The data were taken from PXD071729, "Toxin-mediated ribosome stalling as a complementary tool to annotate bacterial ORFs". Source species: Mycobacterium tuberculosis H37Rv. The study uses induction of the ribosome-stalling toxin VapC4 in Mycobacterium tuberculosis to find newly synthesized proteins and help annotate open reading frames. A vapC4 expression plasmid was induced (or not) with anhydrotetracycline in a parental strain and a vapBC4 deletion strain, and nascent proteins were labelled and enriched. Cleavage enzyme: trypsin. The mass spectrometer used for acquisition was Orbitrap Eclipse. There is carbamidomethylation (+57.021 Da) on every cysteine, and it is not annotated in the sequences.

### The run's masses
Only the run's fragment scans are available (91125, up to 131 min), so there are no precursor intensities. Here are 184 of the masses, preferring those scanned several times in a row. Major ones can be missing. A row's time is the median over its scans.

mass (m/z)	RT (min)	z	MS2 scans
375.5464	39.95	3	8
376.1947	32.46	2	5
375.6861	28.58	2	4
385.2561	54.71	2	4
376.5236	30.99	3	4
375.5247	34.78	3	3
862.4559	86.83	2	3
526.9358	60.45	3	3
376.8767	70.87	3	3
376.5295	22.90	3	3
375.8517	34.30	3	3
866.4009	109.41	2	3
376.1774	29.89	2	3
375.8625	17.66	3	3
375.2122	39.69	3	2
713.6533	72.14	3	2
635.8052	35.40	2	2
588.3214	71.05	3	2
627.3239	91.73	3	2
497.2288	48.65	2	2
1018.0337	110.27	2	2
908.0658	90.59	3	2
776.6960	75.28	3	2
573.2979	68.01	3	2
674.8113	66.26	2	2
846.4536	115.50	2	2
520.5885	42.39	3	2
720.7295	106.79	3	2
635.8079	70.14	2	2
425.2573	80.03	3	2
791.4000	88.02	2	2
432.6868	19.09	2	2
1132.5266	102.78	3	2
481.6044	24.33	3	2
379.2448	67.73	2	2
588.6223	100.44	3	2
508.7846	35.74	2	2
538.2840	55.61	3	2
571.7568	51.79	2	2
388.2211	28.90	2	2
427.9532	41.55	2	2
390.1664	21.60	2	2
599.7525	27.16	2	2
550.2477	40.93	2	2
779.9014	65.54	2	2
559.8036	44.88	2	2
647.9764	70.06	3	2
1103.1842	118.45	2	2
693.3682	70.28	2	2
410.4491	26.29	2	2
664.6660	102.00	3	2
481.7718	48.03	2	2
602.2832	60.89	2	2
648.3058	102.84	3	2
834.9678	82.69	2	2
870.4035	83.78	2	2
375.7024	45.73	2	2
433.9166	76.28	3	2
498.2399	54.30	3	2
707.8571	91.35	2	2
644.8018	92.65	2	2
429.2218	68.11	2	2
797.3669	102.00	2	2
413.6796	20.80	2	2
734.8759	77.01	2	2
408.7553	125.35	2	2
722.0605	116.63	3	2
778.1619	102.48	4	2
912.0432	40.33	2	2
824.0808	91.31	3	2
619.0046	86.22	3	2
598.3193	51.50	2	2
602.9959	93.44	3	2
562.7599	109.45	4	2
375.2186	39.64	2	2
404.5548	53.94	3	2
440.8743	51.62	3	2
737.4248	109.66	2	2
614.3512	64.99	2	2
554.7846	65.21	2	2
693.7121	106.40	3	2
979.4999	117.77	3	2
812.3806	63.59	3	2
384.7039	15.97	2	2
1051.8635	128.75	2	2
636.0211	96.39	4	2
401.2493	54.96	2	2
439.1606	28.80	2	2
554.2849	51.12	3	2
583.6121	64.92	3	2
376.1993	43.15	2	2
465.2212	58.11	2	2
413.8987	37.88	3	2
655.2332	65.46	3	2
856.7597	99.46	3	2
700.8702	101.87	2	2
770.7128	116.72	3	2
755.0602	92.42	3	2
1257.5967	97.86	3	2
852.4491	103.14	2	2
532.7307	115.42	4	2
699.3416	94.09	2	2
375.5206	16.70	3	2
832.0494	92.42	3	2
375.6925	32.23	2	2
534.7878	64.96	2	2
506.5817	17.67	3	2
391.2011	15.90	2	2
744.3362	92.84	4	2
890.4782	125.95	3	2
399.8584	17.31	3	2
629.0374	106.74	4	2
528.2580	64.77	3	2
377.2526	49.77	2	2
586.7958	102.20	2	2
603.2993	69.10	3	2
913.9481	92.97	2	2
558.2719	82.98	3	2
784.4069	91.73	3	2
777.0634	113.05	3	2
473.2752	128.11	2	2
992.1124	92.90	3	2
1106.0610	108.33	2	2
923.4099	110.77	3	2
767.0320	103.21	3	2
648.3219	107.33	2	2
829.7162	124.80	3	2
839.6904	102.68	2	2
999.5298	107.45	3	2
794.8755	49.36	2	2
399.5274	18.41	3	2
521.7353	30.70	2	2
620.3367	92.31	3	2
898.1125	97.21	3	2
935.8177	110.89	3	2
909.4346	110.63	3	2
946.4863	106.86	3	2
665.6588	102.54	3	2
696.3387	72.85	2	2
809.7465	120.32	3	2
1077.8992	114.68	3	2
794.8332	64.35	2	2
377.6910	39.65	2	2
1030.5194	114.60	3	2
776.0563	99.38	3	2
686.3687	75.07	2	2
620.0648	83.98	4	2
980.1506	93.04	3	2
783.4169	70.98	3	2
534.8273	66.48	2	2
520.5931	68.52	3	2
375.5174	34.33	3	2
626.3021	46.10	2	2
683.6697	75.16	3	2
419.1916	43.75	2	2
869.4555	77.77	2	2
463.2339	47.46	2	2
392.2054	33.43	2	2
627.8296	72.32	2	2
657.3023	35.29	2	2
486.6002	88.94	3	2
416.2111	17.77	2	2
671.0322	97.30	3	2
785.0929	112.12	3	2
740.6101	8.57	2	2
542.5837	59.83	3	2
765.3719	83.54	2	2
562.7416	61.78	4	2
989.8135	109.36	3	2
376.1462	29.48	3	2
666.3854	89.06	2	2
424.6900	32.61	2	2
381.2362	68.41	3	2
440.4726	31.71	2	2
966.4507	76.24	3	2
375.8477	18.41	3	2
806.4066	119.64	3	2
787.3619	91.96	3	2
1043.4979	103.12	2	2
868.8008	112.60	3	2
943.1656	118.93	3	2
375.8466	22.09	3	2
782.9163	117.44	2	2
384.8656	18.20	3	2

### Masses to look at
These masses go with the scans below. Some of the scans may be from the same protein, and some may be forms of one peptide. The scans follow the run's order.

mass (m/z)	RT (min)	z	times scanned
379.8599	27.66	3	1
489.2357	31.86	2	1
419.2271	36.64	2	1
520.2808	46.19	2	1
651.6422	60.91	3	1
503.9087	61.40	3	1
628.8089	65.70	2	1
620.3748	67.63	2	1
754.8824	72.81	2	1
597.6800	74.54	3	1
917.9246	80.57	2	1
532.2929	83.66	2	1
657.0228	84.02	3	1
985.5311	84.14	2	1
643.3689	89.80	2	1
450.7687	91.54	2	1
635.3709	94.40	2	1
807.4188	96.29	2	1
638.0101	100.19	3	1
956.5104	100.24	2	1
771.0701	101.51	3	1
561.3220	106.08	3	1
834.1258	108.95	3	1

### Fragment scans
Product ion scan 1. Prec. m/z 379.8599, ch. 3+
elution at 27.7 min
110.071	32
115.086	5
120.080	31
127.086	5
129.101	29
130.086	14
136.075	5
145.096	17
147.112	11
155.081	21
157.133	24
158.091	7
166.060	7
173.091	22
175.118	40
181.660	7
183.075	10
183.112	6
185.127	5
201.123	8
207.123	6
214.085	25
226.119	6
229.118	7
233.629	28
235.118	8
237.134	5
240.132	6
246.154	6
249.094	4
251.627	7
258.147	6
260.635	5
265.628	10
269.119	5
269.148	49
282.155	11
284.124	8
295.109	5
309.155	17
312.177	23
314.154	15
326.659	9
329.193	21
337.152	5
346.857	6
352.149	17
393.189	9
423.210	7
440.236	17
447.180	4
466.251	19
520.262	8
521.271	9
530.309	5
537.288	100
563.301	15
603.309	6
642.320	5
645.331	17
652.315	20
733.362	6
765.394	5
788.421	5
Marked peaks: 110.071: immonium H, 157.133: internal-AI-CO, 158.091: y(1)-NH3, 173.091: a(2), 175.118: y(1), 183.075: b(2)-H2O, 185.127: internal-AI, 201.123: internal-ID-CO, 226.119: internal-PQ, 229.118: internal-ID, 260.635: y(4)-NH3(2+), 269.148: y(4)(2+), 284.124: b(3)-H2O, 312.177: y(2), 326.659: y(5)(2+), 423.210: y(3)-NH3, 440.236: y(3), 520.262: y(4)-NH3, 537.288: y(4), 652.315: y(5), 765.394: y(6)
Leading candidate: EATAIDPQHR
Certainty: near certain

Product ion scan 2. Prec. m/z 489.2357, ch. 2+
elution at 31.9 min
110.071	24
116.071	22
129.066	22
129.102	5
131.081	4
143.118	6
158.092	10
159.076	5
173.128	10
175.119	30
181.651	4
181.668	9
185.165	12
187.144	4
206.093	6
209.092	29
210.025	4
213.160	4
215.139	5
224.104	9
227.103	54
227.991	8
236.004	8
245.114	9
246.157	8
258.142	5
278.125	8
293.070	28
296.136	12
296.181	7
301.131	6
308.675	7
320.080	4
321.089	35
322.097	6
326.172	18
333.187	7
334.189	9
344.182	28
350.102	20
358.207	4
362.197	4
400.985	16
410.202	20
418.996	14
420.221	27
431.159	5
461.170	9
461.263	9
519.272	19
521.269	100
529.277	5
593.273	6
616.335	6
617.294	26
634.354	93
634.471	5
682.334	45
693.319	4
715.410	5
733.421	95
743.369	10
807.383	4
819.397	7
Marked peaks: 110.071: immonium H, 131.081: a(2), 158.092: y(1)-NH3, 159.076: b(2), 175.119: y(1), 246.157: y(2), 278.125: b(3)-H2O, 296.136: b(3), 410.202: y(6)(2+), 519.272: y(4), 682.334: y(5), 819.397: y(6)
Leading candidate: SAHYCLAR
Certainty: near certain

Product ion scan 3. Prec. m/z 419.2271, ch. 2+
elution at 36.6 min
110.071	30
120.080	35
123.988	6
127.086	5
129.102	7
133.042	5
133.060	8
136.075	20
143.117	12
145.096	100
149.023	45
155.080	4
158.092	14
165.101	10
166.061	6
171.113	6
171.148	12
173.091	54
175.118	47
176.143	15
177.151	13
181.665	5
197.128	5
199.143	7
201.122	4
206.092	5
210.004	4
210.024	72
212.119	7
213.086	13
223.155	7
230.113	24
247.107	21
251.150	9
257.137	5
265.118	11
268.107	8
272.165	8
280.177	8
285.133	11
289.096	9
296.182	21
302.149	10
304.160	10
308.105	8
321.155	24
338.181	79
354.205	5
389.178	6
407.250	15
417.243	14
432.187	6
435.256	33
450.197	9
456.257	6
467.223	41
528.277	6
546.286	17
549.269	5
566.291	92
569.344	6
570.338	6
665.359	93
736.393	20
Marked peaks: 136.075: immonium Y, 143.117: internal-AV-CO, 145.096: a(2), 155.080: b(2)-H2O, 158.092: y(1)-NH3, 171.113: internal-AV, 171.148: internal-VV-CO, 173.091: b(2), 175.118: y(1), 199.143: internal-VV, 321.155: y(2)-NH3, 338.181: y(2), 450.197: y(3)-NH3, 467.223: y(3), 549.269: y(4)-NH3, 566.291: y(4), 665.359: y(5), 736.393: y(6)
Leading candidate: TAVVEYR
Certainty: near certain

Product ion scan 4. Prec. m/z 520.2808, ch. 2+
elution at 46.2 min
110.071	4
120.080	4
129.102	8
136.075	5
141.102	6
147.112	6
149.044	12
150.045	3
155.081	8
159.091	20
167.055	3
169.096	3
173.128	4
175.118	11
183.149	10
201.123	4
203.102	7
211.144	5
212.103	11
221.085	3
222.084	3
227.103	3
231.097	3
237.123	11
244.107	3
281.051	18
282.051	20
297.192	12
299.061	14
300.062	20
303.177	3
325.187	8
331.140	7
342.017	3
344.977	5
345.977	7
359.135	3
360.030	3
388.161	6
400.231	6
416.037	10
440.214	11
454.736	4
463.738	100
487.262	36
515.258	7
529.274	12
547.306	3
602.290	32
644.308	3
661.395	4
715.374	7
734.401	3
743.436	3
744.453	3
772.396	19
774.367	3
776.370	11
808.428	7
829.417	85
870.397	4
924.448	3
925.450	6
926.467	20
Marked peaks: 155.081: internal-PG, 175.118: y(1), 183.149: a(2), 211.144: b(2), 212.103: internal-PGG, 297.192: a(4), 303.177: y(2), 325.187: b(4), 400.231: y(3), 440.214: internal-PGGID, 454.736: y(9)-H2O(2+), 463.738: y(9)(2+), 487.262: y(4), 602.290: y(5), 715.374: y(6), 772.396: y(7), 829.417: y(8), 926.467: y(9)
Leading candidate: LPGGIDSPQR
Certainty: near certain

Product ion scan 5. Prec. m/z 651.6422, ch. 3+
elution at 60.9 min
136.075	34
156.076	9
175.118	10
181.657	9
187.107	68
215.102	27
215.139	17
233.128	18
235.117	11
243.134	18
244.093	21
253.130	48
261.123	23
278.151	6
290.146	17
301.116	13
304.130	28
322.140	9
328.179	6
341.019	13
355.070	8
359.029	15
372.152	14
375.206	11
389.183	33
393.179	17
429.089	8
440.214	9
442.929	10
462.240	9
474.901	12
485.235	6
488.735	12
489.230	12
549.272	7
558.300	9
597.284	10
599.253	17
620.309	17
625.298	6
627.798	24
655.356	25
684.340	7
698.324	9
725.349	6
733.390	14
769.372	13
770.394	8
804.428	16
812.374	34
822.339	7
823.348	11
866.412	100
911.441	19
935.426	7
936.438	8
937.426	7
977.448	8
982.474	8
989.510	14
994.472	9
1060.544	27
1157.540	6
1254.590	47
Marked peaks: 136.075: immonium Y, 175.118: y(1), 187.107: a(2), 215.102: b(2), 244.093: internal-AGD, 290.146: y(2), 301.116: internal-GDQ, 372.152: internal-AGDQ, 389.183: internal-PYQ, 488.735: y(9)-H2O(2+), 489.230: y(9)-NH3(2+), 599.253: y(5), 627.798: y(11)(2+), 684.340: y(12)(2+), 698.324: y(6), 866.412: y(8), 977.448: y(9)-NH3, 994.472: y(9), 1157.540: y(10), 1254.590: y(11)
Leading candidate: DVAGDQIPYQPAVGHDDR
Certainty: near certain
Probable co-eluting peptide: LEAGQALASSPMK, 2+, precursor 651.84. Ions: 243.134: b(2), 375.206: y(3), 462.240: y(4), 549.272: y(5), 620.309: y(6), 733.390: y(7), 804.428: y(8), 989.510: y(10), 1060.544: y(11)

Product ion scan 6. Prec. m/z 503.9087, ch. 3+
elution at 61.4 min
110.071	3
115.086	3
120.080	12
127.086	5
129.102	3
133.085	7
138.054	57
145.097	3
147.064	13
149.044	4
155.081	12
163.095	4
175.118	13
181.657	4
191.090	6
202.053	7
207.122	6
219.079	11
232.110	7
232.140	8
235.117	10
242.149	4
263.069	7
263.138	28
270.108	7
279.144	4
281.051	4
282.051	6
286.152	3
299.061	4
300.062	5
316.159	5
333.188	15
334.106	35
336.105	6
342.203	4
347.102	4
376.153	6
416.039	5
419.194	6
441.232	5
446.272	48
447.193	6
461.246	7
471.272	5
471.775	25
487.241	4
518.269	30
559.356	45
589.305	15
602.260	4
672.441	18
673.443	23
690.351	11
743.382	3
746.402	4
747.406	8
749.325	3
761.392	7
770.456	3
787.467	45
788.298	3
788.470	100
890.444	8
Marked peaks: 115.086: a(2), 120.080: immonium F, 175.118: y(1), 286.152: y(2)-NH3, 461.246: y(4), 518.269: y(5), 589.305: y(6), 602.260: b(6), 690.351: y(7), 743.382: y(8)-H2O, 749.325: b(7), 761.392: y(8), 890.444: y(9)-H2O
Leading candidate: AAGCEIFATAGSAQR
Certainty: near certain
Probable co-eluting peptide: AM(ox)DLILTGR, 2+, precursor 503.27. Ions: 219.079: b(2), 232.140: y(2), 333.188: y(3), 334.106: b(3), 446.272: y(4), 447.193: b(4), 559.356: y(5), 672.441: y(6), 787.467: y(7)

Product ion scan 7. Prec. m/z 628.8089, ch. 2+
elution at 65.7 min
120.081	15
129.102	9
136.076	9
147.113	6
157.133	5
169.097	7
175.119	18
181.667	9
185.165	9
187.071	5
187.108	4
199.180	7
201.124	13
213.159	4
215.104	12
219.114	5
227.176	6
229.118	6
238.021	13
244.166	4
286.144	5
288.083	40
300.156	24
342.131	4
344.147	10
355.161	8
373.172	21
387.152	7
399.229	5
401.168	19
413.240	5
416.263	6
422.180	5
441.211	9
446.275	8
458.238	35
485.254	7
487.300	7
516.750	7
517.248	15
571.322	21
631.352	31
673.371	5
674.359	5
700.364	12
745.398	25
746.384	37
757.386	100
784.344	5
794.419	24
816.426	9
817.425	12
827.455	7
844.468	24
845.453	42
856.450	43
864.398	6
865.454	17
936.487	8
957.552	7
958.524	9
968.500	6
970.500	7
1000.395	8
Marked peaks: 175.119: y(1), 288.083: b(3), 300.156: internal-GEI, 344.147: internal-DDL, 373.172: a(4), 401.168: b(4), 441.211: y(4)-NH3, 458.238: y(4), 571.322: y(5), 700.364: y(6), 757.386: y(7), 856.450: y(8)
Leading candidate: GDDLVGEIPADR
Certainty: near certain

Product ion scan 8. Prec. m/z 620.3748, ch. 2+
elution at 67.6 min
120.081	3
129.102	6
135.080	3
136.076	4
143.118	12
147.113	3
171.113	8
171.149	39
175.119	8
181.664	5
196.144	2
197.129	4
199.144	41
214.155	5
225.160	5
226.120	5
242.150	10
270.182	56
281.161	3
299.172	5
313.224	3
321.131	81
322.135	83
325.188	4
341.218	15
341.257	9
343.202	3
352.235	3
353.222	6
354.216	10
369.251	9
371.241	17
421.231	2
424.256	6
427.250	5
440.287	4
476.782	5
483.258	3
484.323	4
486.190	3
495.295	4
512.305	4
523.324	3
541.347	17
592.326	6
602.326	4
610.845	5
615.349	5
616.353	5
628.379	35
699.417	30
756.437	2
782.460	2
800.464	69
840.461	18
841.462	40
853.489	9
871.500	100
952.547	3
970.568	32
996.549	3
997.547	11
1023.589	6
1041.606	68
Marked peaks: 143.118: internal-VA-CO, 171.113: internal-VA, 171.149: a(2), 175.119: y(1), 197.129: internal-PV, 199.144: b(2), 242.150: internal-AVA, 270.182: b(3), 341.218: internal-VAVA, 341.257: a(4), 354.216: y(3)-NH3, 369.251: b(4), 371.241: y(3), 427.250: y(9)-H2O(2+), 440.287: b(5), 476.782: y(10)-H2O(2+), 484.323: y(4), 512.305: y(11)-H2O(2+), 523.324: b(6)-H2O, 541.347: y(5), 628.379: y(6), 782.460: y(8)-H2O, 800.464: y(8), 853.489: y(9)-H2O, 871.500: y(9), 970.568: y(10), 1023.589: y(11)-H2O, 1041.606: y(11)
Leading candidate: VVAVATASGLPVR
Certainty: near certain

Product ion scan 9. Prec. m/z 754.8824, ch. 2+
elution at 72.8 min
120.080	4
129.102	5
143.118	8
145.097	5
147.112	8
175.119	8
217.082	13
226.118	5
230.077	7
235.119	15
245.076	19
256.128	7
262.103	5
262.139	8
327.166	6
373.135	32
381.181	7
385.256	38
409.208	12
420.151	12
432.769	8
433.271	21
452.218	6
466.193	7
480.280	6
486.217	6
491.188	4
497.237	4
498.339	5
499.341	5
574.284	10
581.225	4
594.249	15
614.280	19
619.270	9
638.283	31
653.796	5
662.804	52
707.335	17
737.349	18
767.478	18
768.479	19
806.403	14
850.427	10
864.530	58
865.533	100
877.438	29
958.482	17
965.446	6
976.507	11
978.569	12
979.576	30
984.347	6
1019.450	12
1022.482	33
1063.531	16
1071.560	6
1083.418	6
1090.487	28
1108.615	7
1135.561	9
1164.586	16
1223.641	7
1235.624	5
Marked peaks: 145.097: a(2), 175.119: y(1), 256.128: b(3)-H2O, 327.166: b(4)-H2O, 574.284: y(11)-NH3(2+), 594.249: y(5), 707.335: y(6), 806.403: y(7), 877.438: y(8), 976.507: y(9), 1063.531: y(10), 1164.586: y(11), 1235.624: y(12)
Leading candidate: TATATSVAVIGMACR
Certainty: near certain
Probable co-eluting peptide: DEQIGDLVGEAM(ox)SK, 2+, precursor 754.35. Ions: 147.112: y(1), 245.076: b(2), 373.135: b(3), 381.181: y(3), 452.218: y(4), 486.217: b(4), 638.283: y(6), 737.349: y(7), 1022.482: y(10), 1135.561: y(11)

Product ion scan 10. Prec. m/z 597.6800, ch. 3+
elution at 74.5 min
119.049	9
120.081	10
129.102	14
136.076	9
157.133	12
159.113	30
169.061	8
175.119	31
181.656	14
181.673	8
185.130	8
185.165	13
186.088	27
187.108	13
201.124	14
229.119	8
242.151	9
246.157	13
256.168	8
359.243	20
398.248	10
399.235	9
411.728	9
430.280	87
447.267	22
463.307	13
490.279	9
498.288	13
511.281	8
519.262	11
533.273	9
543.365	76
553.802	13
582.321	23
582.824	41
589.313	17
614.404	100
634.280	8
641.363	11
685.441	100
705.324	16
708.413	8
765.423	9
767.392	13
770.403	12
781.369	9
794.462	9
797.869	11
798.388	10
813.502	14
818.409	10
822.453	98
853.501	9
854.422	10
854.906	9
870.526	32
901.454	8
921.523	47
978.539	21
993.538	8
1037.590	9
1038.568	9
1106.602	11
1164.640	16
Marked peaks: 157.133: internal-AI-CO, 175.119: y(1), 185.130: internal-AI, 185.165: a(2), 186.088: internal-GQ, 246.157: y(2), 256.168: internal-AAI, 359.243: y(3), 411.728: b(9)(2+), 430.280: y(4), 463.307: b(4), 543.365: y(5), 553.802: b(12)(2+), 589.313: b(13)(2+), 614.404: y(6), 685.441: y(7), 708.413: b(7), 765.423: b(8), 794.462: a(9), 813.502: y(8), 822.453: b(9), 853.501: y(9)-NH3, 870.526: y(9), 921.523: b(10), 978.539: b(11), 1106.602: b(12)
Leading candidate: VLIHSGTGGVGQAAIAIAR
Certainty: near certain

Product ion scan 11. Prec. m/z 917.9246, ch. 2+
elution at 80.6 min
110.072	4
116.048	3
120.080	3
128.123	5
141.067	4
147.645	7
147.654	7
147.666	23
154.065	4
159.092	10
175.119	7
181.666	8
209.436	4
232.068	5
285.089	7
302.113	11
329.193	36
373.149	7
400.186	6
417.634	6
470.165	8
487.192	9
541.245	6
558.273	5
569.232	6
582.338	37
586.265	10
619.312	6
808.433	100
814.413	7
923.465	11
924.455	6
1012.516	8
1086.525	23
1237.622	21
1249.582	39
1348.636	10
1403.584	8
Marked peaks: 159.092: immonium W, 175.119: y(1), 302.113: b(2), 329.193: y(3), 373.149: b(3), 400.186: internal-DANV, 470.165: b(4)-NH3, 487.192: b(4), 569.232: b(5)-NH3, 582.338: y(6), 586.265: b(5), 808.433: y(8), 923.465: y(9), 1086.525: y(10), 1249.582: y(11), 1348.636: y(12)
Leading candidate: WDANVYYDPEPGVPGR
Certainty: near certain

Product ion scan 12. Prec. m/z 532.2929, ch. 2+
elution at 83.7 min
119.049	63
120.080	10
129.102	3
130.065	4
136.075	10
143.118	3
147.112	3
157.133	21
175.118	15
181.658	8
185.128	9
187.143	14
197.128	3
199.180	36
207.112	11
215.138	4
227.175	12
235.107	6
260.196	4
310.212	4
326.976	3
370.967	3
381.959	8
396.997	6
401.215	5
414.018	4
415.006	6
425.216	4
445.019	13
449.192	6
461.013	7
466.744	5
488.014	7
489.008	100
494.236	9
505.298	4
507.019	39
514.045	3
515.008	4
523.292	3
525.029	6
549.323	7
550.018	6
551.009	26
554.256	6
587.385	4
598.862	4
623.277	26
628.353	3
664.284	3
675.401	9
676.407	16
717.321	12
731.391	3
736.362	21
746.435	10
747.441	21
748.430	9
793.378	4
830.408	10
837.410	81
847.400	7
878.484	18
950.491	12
Marked peaks: 175.118: y(1), 199.180: a(2), 227.175: b(2), 310.212: b(3)-H2O, 466.744: y(7)-H2O(2+), 494.236: y(3), 523.292: precursor-H2O(2+), 623.277: y(4), 736.362: y(5), 837.410: y(6), 950.491: y(7)
Leading candidate: LLTIEW(kyn)ER
Certainty: very likely

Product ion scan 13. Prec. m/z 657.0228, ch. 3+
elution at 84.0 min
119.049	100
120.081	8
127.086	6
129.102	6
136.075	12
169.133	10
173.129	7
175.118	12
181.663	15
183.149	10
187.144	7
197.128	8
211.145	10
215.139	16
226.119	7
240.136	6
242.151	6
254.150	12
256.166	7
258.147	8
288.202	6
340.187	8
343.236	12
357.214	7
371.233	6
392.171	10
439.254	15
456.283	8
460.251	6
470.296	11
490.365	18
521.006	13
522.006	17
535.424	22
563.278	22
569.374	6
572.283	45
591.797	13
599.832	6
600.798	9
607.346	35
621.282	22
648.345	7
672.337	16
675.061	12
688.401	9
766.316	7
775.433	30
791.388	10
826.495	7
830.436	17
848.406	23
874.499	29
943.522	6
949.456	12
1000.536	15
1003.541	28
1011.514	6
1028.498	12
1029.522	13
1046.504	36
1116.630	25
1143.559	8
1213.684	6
Marked peaks: 175.118: y(1), 187.144: a(2), 197.128: b(2)-H2O, 215.139: b(2), 240.136: internal-TGV-H2O, 254.150: b(3)-H2O, 256.166: internal-GVV, 258.147: internal-TGV, 343.236: a(4), 357.214: internal-TGVV, 371.233: b(4), 392.171: y(3), 470.296: b(5), 563.278: y(11)-H2O(2+), 569.374: b(6), 572.283: y(11)(2+), 591.797: y(12)-H2O(2+), 600.798: y(12)(2+), 621.282: y(5), 791.388: y(7), 826.495: b(9), 848.406: y(8), 949.456: y(9), 1028.498: y(10)-H2O, 1046.504: y(10), 1143.559: y(11)
Leading candidate: LTGVVVVTGPPTGGLTQCGR
Certainty: near certain
Probable co-eluting peptide: VPLEVSTEALVR, 2+, precursor 656.88. Ions: 439.254: b(4), 688.401: y(6), 775.433: y(7), 874.499: y(8), 1003.541: y(9), 1116.630: y(10), 1213.684: y(11)

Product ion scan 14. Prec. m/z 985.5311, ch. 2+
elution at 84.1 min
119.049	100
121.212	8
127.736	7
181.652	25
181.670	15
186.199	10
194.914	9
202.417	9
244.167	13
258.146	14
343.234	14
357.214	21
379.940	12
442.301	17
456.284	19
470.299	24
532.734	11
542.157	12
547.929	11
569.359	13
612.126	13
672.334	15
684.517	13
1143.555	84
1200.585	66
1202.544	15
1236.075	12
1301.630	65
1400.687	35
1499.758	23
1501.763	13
Marked peaks: 244.167: a(3), 258.146: internal-TGV, 357.214: internal-TGVV, 442.301: a(5), 470.299: b(5), 569.359: b(6), 1143.555: y(11), 1200.585: y(12), 1301.630: y(13), 1400.687: y(14), 1499.758: y(15)
Leading candidate: LTGVVVVTGPPTGGLTQCGR as its M+1 isotope
Certainty: very likely

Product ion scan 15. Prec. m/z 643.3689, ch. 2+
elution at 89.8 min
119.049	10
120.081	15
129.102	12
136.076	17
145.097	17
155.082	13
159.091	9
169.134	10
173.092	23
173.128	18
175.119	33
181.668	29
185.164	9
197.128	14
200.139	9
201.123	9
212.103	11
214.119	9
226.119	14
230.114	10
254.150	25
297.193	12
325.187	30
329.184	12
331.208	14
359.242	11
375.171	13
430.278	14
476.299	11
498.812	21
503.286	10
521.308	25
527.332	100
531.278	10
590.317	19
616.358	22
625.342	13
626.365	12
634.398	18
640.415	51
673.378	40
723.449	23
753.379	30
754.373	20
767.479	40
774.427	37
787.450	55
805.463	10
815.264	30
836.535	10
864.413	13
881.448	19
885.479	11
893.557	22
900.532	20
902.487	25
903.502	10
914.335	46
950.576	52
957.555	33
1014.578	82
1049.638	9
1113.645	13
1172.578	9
Marked peaks: 145.097: a(2), 155.082: b(2)-H2O, 173.092: b(2), 175.119: y(1), 214.119: internal-VGG, 254.150: b(3)-H2O, 329.184: b(4), 331.208: y(3), 375.171: internal-GGLM(ox), 430.278: y(4), 527.332: y(5), 640.415: y(6), 723.449: y(7)-CH4SO, 787.450: y(7), 836.535: y(8)-CH4SO, 893.557: y(9)-CH4SO, 900.532: y(8), 950.576: y(10)-CH4SO, 957.555: y(9), 1014.578: y(10), 1113.645: y(11)
Leading candidate: ATVGGLM(ox)LPVGVR
Certainty: near certain
Probable co-eluting peptide: DDGMHGSDVIQTGWALAR, 3+, precursor 643.64. Ions: 359.242: y(3), 616.358: y(5), 673.378: y(6), 774.427: y(7), 815.264: b(8), 902.487: y(8), 914.335: b(9)

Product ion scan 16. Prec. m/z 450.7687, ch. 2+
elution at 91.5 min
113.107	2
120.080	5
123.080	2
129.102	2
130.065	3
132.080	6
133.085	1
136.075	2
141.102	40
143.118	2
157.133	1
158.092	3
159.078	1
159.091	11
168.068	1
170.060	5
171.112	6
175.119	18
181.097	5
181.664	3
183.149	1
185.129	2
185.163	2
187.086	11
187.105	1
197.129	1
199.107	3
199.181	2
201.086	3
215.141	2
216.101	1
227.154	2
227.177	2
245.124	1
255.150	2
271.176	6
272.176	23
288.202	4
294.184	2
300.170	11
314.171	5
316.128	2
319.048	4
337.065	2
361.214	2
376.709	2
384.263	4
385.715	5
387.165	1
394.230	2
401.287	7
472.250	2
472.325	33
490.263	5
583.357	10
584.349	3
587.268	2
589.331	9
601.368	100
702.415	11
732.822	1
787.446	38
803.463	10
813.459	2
Marked peaks: 157.133: internal-AL-CO, 158.092: y(1)-NH3, 159.091: immonium W, 175.119: y(1), 185.129: internal-AL, 199.181: internal-LL-CO, 201.086: internal-EA, 227.177: internal-LL, 271.176: y(2)-NH3, 272.176: a(2), 288.202: y(2), 300.170: b(2), 314.171: internal-EAL, 316.128: internal-WE, 384.263: y(3)-NH3, 385.715: y(6)-NH3(2+), 387.165: internal-WEA, 394.230: y(6)(2+), 401.287: y(3), 472.325: y(4), 583.357: y(5)-H2O, 601.368: y(5), 787.446: y(6)
Leading candidate: LWEALLR
Certainty: near certain

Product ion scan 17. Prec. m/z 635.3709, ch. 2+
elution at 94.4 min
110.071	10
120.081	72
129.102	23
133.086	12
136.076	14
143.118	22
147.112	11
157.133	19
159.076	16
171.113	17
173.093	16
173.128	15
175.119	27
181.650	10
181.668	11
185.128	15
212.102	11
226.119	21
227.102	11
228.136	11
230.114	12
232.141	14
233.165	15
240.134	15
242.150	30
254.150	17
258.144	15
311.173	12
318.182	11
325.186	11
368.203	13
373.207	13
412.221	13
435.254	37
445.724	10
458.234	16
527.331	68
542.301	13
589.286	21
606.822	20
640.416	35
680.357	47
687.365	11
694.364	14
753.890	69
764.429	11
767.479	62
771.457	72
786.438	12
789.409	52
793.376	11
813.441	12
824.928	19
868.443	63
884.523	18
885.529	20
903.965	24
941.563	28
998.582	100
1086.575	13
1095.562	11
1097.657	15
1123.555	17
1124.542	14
Relative to scan 15, this peptide measures about 16.00 Da lighter. Recurring here: scan 15's b(2), y(1), y(5) and y(6). Shifted by that mass: scan 15's y(7) to 771.457, y(9) to 941.563, y(10) to 998.582, y(11) to 1097.657.
Marked peaks: 173.093: b(2), 175.119: y(1), 228.136: internal-GGL, 240.134: internal-TVG-H2O, 254.150: b(3)-H2O, 258.144: internal-TVG, 311.173: b(4)-H2O, 527.331: y(5), 640.416: y(6), 771.457: y(7), 941.563: y(9), 998.582: y(10), 1097.657: y(11)
Leading candidate: ATVGGLMLPVGVR
Certainty: near certain

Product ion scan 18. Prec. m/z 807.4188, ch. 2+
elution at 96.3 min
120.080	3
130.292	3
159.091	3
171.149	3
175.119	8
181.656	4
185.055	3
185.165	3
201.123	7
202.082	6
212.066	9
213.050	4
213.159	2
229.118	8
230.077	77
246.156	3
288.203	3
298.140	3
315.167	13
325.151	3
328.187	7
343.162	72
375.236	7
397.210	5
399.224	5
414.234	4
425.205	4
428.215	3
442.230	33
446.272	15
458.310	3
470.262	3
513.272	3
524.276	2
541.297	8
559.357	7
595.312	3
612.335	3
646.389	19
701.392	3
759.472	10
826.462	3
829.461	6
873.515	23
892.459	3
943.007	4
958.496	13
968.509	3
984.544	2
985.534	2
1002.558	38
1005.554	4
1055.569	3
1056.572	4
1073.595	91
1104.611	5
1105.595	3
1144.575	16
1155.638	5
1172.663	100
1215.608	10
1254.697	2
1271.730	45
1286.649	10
Marked peaks: 159.091: immonium W, 175.119: y(1), 201.123: a(2), 229.118: b(2), 246.156: y(2), 328.187: b(3), 399.224: b(4), 458.310: y(4), 470.262: b(5), 701.392: y(6), 958.496: y(8), 1144.575: y(9), 1215.608: y(10), 1286.649: y(11)
Leading candidate: DLVAAWEQQDVLAR
Certainty: very likely
Probable co-eluting peptide: DNIVVAENLSIASLR, 2+, precursor 807.45. Ions: 230.077: b(2), 288.203: y(2), 343.162: b(3), 375.236: y(3), 442.230: b(4), 446.272: y(4), 541.297: b(5), 559.357: y(5), 612.335: b(6), 646.389: y(6), 759.472: y(7), 873.515: y(8), 968.509: b(9), 1002.558: y(9), 1073.595: y(10), 1172.663: y(11), 1271.730: y(12)

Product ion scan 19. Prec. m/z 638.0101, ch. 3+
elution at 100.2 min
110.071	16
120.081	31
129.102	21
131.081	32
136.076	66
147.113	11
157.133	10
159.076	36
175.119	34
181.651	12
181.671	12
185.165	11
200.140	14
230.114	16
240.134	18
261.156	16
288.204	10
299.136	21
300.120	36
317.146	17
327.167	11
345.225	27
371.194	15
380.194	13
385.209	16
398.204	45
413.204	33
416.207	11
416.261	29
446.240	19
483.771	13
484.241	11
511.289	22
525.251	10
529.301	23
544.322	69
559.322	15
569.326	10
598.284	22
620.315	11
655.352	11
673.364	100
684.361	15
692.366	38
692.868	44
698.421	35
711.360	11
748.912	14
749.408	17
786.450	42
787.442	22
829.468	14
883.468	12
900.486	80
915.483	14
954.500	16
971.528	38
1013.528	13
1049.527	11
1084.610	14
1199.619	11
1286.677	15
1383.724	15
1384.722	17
Marked peaks: 131.081: a(2), 159.076: b(2), 175.119: y(1), 230.114: b(3), 288.204: y(2), 299.136: b(4)-H2O, 300.120: internal-PSD, 317.146: b(4), 345.225: y(3), 371.194: internal-LEQ, 398.204: b(5)-H2O, 413.204: internal-LPSD, 416.261: y(4), 484.241: internal-PSDLA, 511.289: b(6)-H2O, 529.301: b(6), 544.322: y(5), 598.284: internal-PSDLAN, 655.352: y(6)-H2O, 673.364: y(6), 692.366: y(13)(2+), 692.868: y(13)(2+) isotope, 748.912: y(14)(2+), 749.408: y(14)(2+) isotope, 786.450: y(7), 883.468: y(8)-NH3, 900.486: y(8), 954.500: y(9)-NH3, 971.528: y(9), 1084.610: y(10), 1286.677: y(12), 1383.724: y(13), 1384.722: y(13) isotope
Leading candidate: SAASVLPSDLANLEQAGLR
Certainty: near certain

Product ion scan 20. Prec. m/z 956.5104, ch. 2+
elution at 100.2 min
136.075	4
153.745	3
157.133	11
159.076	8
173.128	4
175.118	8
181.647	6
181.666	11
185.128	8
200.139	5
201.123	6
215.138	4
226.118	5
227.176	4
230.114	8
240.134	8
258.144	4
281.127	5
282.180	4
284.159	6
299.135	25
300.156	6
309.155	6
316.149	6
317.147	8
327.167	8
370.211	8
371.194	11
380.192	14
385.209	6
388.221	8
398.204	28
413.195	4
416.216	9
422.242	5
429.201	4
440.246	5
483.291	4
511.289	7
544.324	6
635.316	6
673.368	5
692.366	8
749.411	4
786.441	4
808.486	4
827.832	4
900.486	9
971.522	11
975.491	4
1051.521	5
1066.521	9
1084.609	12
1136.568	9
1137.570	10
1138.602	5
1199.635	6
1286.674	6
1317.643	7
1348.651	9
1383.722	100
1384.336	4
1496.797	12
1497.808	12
The same neutral mass as scan 19, in a different charge state and at about the same time. Recurring here: that scan's y(6), y(7), y(8), y(9), y(10), y(12), y(13) and y(13)(2+).
Marked peaks: 157.133: internal-LA-CO, 159.076: b(2), 175.118: y(1), 185.128: internal-LA, 230.114: b(3), 240.134: internal-ASV-H2O, 258.144: internal-ASV, 299.135: b(4)-H2O, 300.156: internal-DLA, 316.149: internal-SDL, 317.147: b(4), 370.211: internal-QAGL, 371.194: internal-LEQ, 388.221: a(5), 398.204: b(5)-H2O, 416.216: b(5), 511.289: b(6)-H2O, 544.324: y(5), 635.316: y(12)-NH3(2+), 673.368: y(6), 692.366: y(13)(2+), 786.441: y(7), 900.486: y(8), 971.522: y(9), 1084.609: y(10), 1199.635: y(11), 1286.674: y(12), 1383.722: y(13), 1496.797: y(14), 1497.808: y(14) isotope
Leading candidate: SAASVLPSDLANLEQAGLR
Certainty: near certain

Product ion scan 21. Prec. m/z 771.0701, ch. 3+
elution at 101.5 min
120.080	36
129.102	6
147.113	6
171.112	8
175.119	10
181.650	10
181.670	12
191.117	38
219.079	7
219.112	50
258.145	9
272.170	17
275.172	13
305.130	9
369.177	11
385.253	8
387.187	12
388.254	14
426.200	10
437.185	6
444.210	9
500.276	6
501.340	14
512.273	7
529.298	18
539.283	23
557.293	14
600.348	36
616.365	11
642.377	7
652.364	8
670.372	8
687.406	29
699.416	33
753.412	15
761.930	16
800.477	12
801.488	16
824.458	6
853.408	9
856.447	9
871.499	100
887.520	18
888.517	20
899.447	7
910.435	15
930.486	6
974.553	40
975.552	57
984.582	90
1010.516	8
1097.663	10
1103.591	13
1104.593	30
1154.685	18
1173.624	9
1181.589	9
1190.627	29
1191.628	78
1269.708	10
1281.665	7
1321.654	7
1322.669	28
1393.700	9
Marked peaks: 120.080: immonium F, 175.119: y(1), 853.408: y(7), 910.435: y(8), 1181.589: y(11)
Leading candidate: QQLGIDFAGVVTAVGPDVTEHR as its M+2 isotope
Certainty: toss-up

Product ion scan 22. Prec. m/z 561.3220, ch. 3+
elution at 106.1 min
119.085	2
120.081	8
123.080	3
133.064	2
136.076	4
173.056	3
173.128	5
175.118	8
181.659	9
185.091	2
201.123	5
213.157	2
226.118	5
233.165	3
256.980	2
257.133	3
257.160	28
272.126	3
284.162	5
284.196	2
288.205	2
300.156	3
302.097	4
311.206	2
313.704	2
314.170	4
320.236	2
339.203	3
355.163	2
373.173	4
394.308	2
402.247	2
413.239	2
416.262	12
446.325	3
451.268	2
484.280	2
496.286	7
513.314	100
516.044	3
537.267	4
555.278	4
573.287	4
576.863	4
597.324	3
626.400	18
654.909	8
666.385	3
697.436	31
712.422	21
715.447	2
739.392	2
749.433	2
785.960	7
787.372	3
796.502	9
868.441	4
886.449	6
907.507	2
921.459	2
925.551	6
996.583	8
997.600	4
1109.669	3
Marked peaks: 173.056: b(2), 173.128: internal-VT-CO, 175.118: y(1), 201.123: internal-VT, 226.118: internal-PGA, 257.160: y(5)(2+), 272.126: b(3), 284.196: internal-VLA, 288.205: y(2), 300.156: internal-AEV, 313.704: y(6)(2+), 314.170: internal-LAE, 339.203: internal-ALPG, 355.163: b(4)-H2O, 373.173: b(4), 413.239: internal-VLAE, 416.262: y(4), 496.286: y(5)-NH3, 513.314: y(5), 555.278: b(6)-H2O, 573.287: b(6), 626.400: y(6), 697.436: y(7), 739.392: b(8)-H2O, 796.502: y(8), 868.441: b(9)-H2O, 886.449: b(9), 925.551: y(9), 996.583: y(10), 1109.669: y(11)
Leading candidate: GDVTTVLAEVALPGAIR
Certainty: near certain

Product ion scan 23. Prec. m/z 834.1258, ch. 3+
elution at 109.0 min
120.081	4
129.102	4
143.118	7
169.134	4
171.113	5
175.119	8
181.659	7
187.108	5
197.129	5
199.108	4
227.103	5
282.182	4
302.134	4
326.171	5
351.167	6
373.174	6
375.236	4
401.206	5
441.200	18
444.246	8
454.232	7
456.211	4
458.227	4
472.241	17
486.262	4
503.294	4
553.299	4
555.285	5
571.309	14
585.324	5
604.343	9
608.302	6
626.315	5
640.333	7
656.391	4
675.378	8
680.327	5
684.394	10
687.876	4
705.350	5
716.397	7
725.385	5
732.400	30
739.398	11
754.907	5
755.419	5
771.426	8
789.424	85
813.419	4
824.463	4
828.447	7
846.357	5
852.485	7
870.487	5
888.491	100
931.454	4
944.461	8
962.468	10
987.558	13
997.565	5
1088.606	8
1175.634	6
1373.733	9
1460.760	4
Marked peaks: 143.118: a(2), 171.113: b(2), 175.119: y(1), 187.108: internal-SV, 199.108: internal-PT, 302.134: internal-SDV, 373.174: b(4), 375.236: y(3), 401.206: internal-SDVV, 444.246: a(5), 454.232: b(5)-H2O, 472.241: b(5), 486.262: y(4)-NH3, 503.294: y(4), 553.299: b(6)-H2O, 571.309: b(6), 585.324: internal-PTSTVV, 604.343: y(5), 675.378: y(6), 684.394: b(7), 732.400: y(7), 771.426: b(8), 789.424: y(8), 828.447: precursor-NH3(3+), 852.485: b(9)-H2O, 870.487: b(9), 888.491: y(9), 987.558: y(10), 1088.606: y(11), 1175.634: y(12), 1373.733: y(14), 1460.760: y(15)
Leading candidate: GISDVVLSVVASPTSTVVGGATQSIR
Certainty: near certain

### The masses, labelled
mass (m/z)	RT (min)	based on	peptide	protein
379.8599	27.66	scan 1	EATAIDPQHR	msl3
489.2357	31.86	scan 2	SAHYCLAR	msl3
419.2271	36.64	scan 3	TAVVEYR	msl3
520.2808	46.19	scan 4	LPGGIDSPQR	msl3
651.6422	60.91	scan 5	DVAGDQIPYQPAVGHDDR	msl3
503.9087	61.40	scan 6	AAGCEIFATAGSAQR	msl3
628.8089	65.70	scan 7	GDDLVGEIPADR	msl3
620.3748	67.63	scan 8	VVAVATASGLPVR	msl3
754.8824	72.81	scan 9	TATATSVAVIGMACR	msl3
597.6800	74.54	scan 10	VLIHSGTGGVGQAAIAIAR	msl3 (or a close relative)
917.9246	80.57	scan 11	WDANVYYDPEPGVPGR	msl3
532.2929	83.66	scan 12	LLTIEW(kyn)ER	msl3
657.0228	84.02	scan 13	LTGVVVVTGPPTGGLTQCGR	msl3
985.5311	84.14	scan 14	LTGVVVVTGPPTGGLTQCGR as its M+1 isotope	msl3
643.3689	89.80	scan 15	ATVGGLM(ox)LPVGVR	msl3
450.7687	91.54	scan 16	LWEALLR	msl3 (or a close relative)
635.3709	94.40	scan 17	ATVGGLMLPVGVR	msl3
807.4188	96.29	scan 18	DLVAAWEQQDVLAR	msl3
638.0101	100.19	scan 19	SAASVLPSDLANLEQAGLR	msl3
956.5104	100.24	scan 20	SAASVLPSDLANLEQAGLR	msl3
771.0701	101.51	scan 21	QQLGIDFAGVVTAVGPDVTEHR as its M+2 isotope (uncertain)	msl3, if the peptide is right
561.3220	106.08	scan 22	GDVTTVLAEVALPGAIR	msl3
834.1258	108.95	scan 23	GISDVVLSVVASPTSTVVGGATQSIR	msl3

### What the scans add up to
- Scans 1, 2, 3, 4, 5, 6, 7, 8, 9, 10, 11, 12, 13, 14, 15, 16, 17, 18, 19, 20, 22 and 23: 19 peptides of Mycolipanoate synthase (msl3, A0A089QRB9). These scans cover residues 3-62, 88-97, 518-535, 682-721, 1067-1083, 1112-1124, 1134-1141, 1191-1198, 1258-1277, 1306-1324, 1391-1397, 1542-1575 and 1814-1826 of its 2085 residues. 2 of the peptides could also come from a close relative. Scan 21 may belong here too.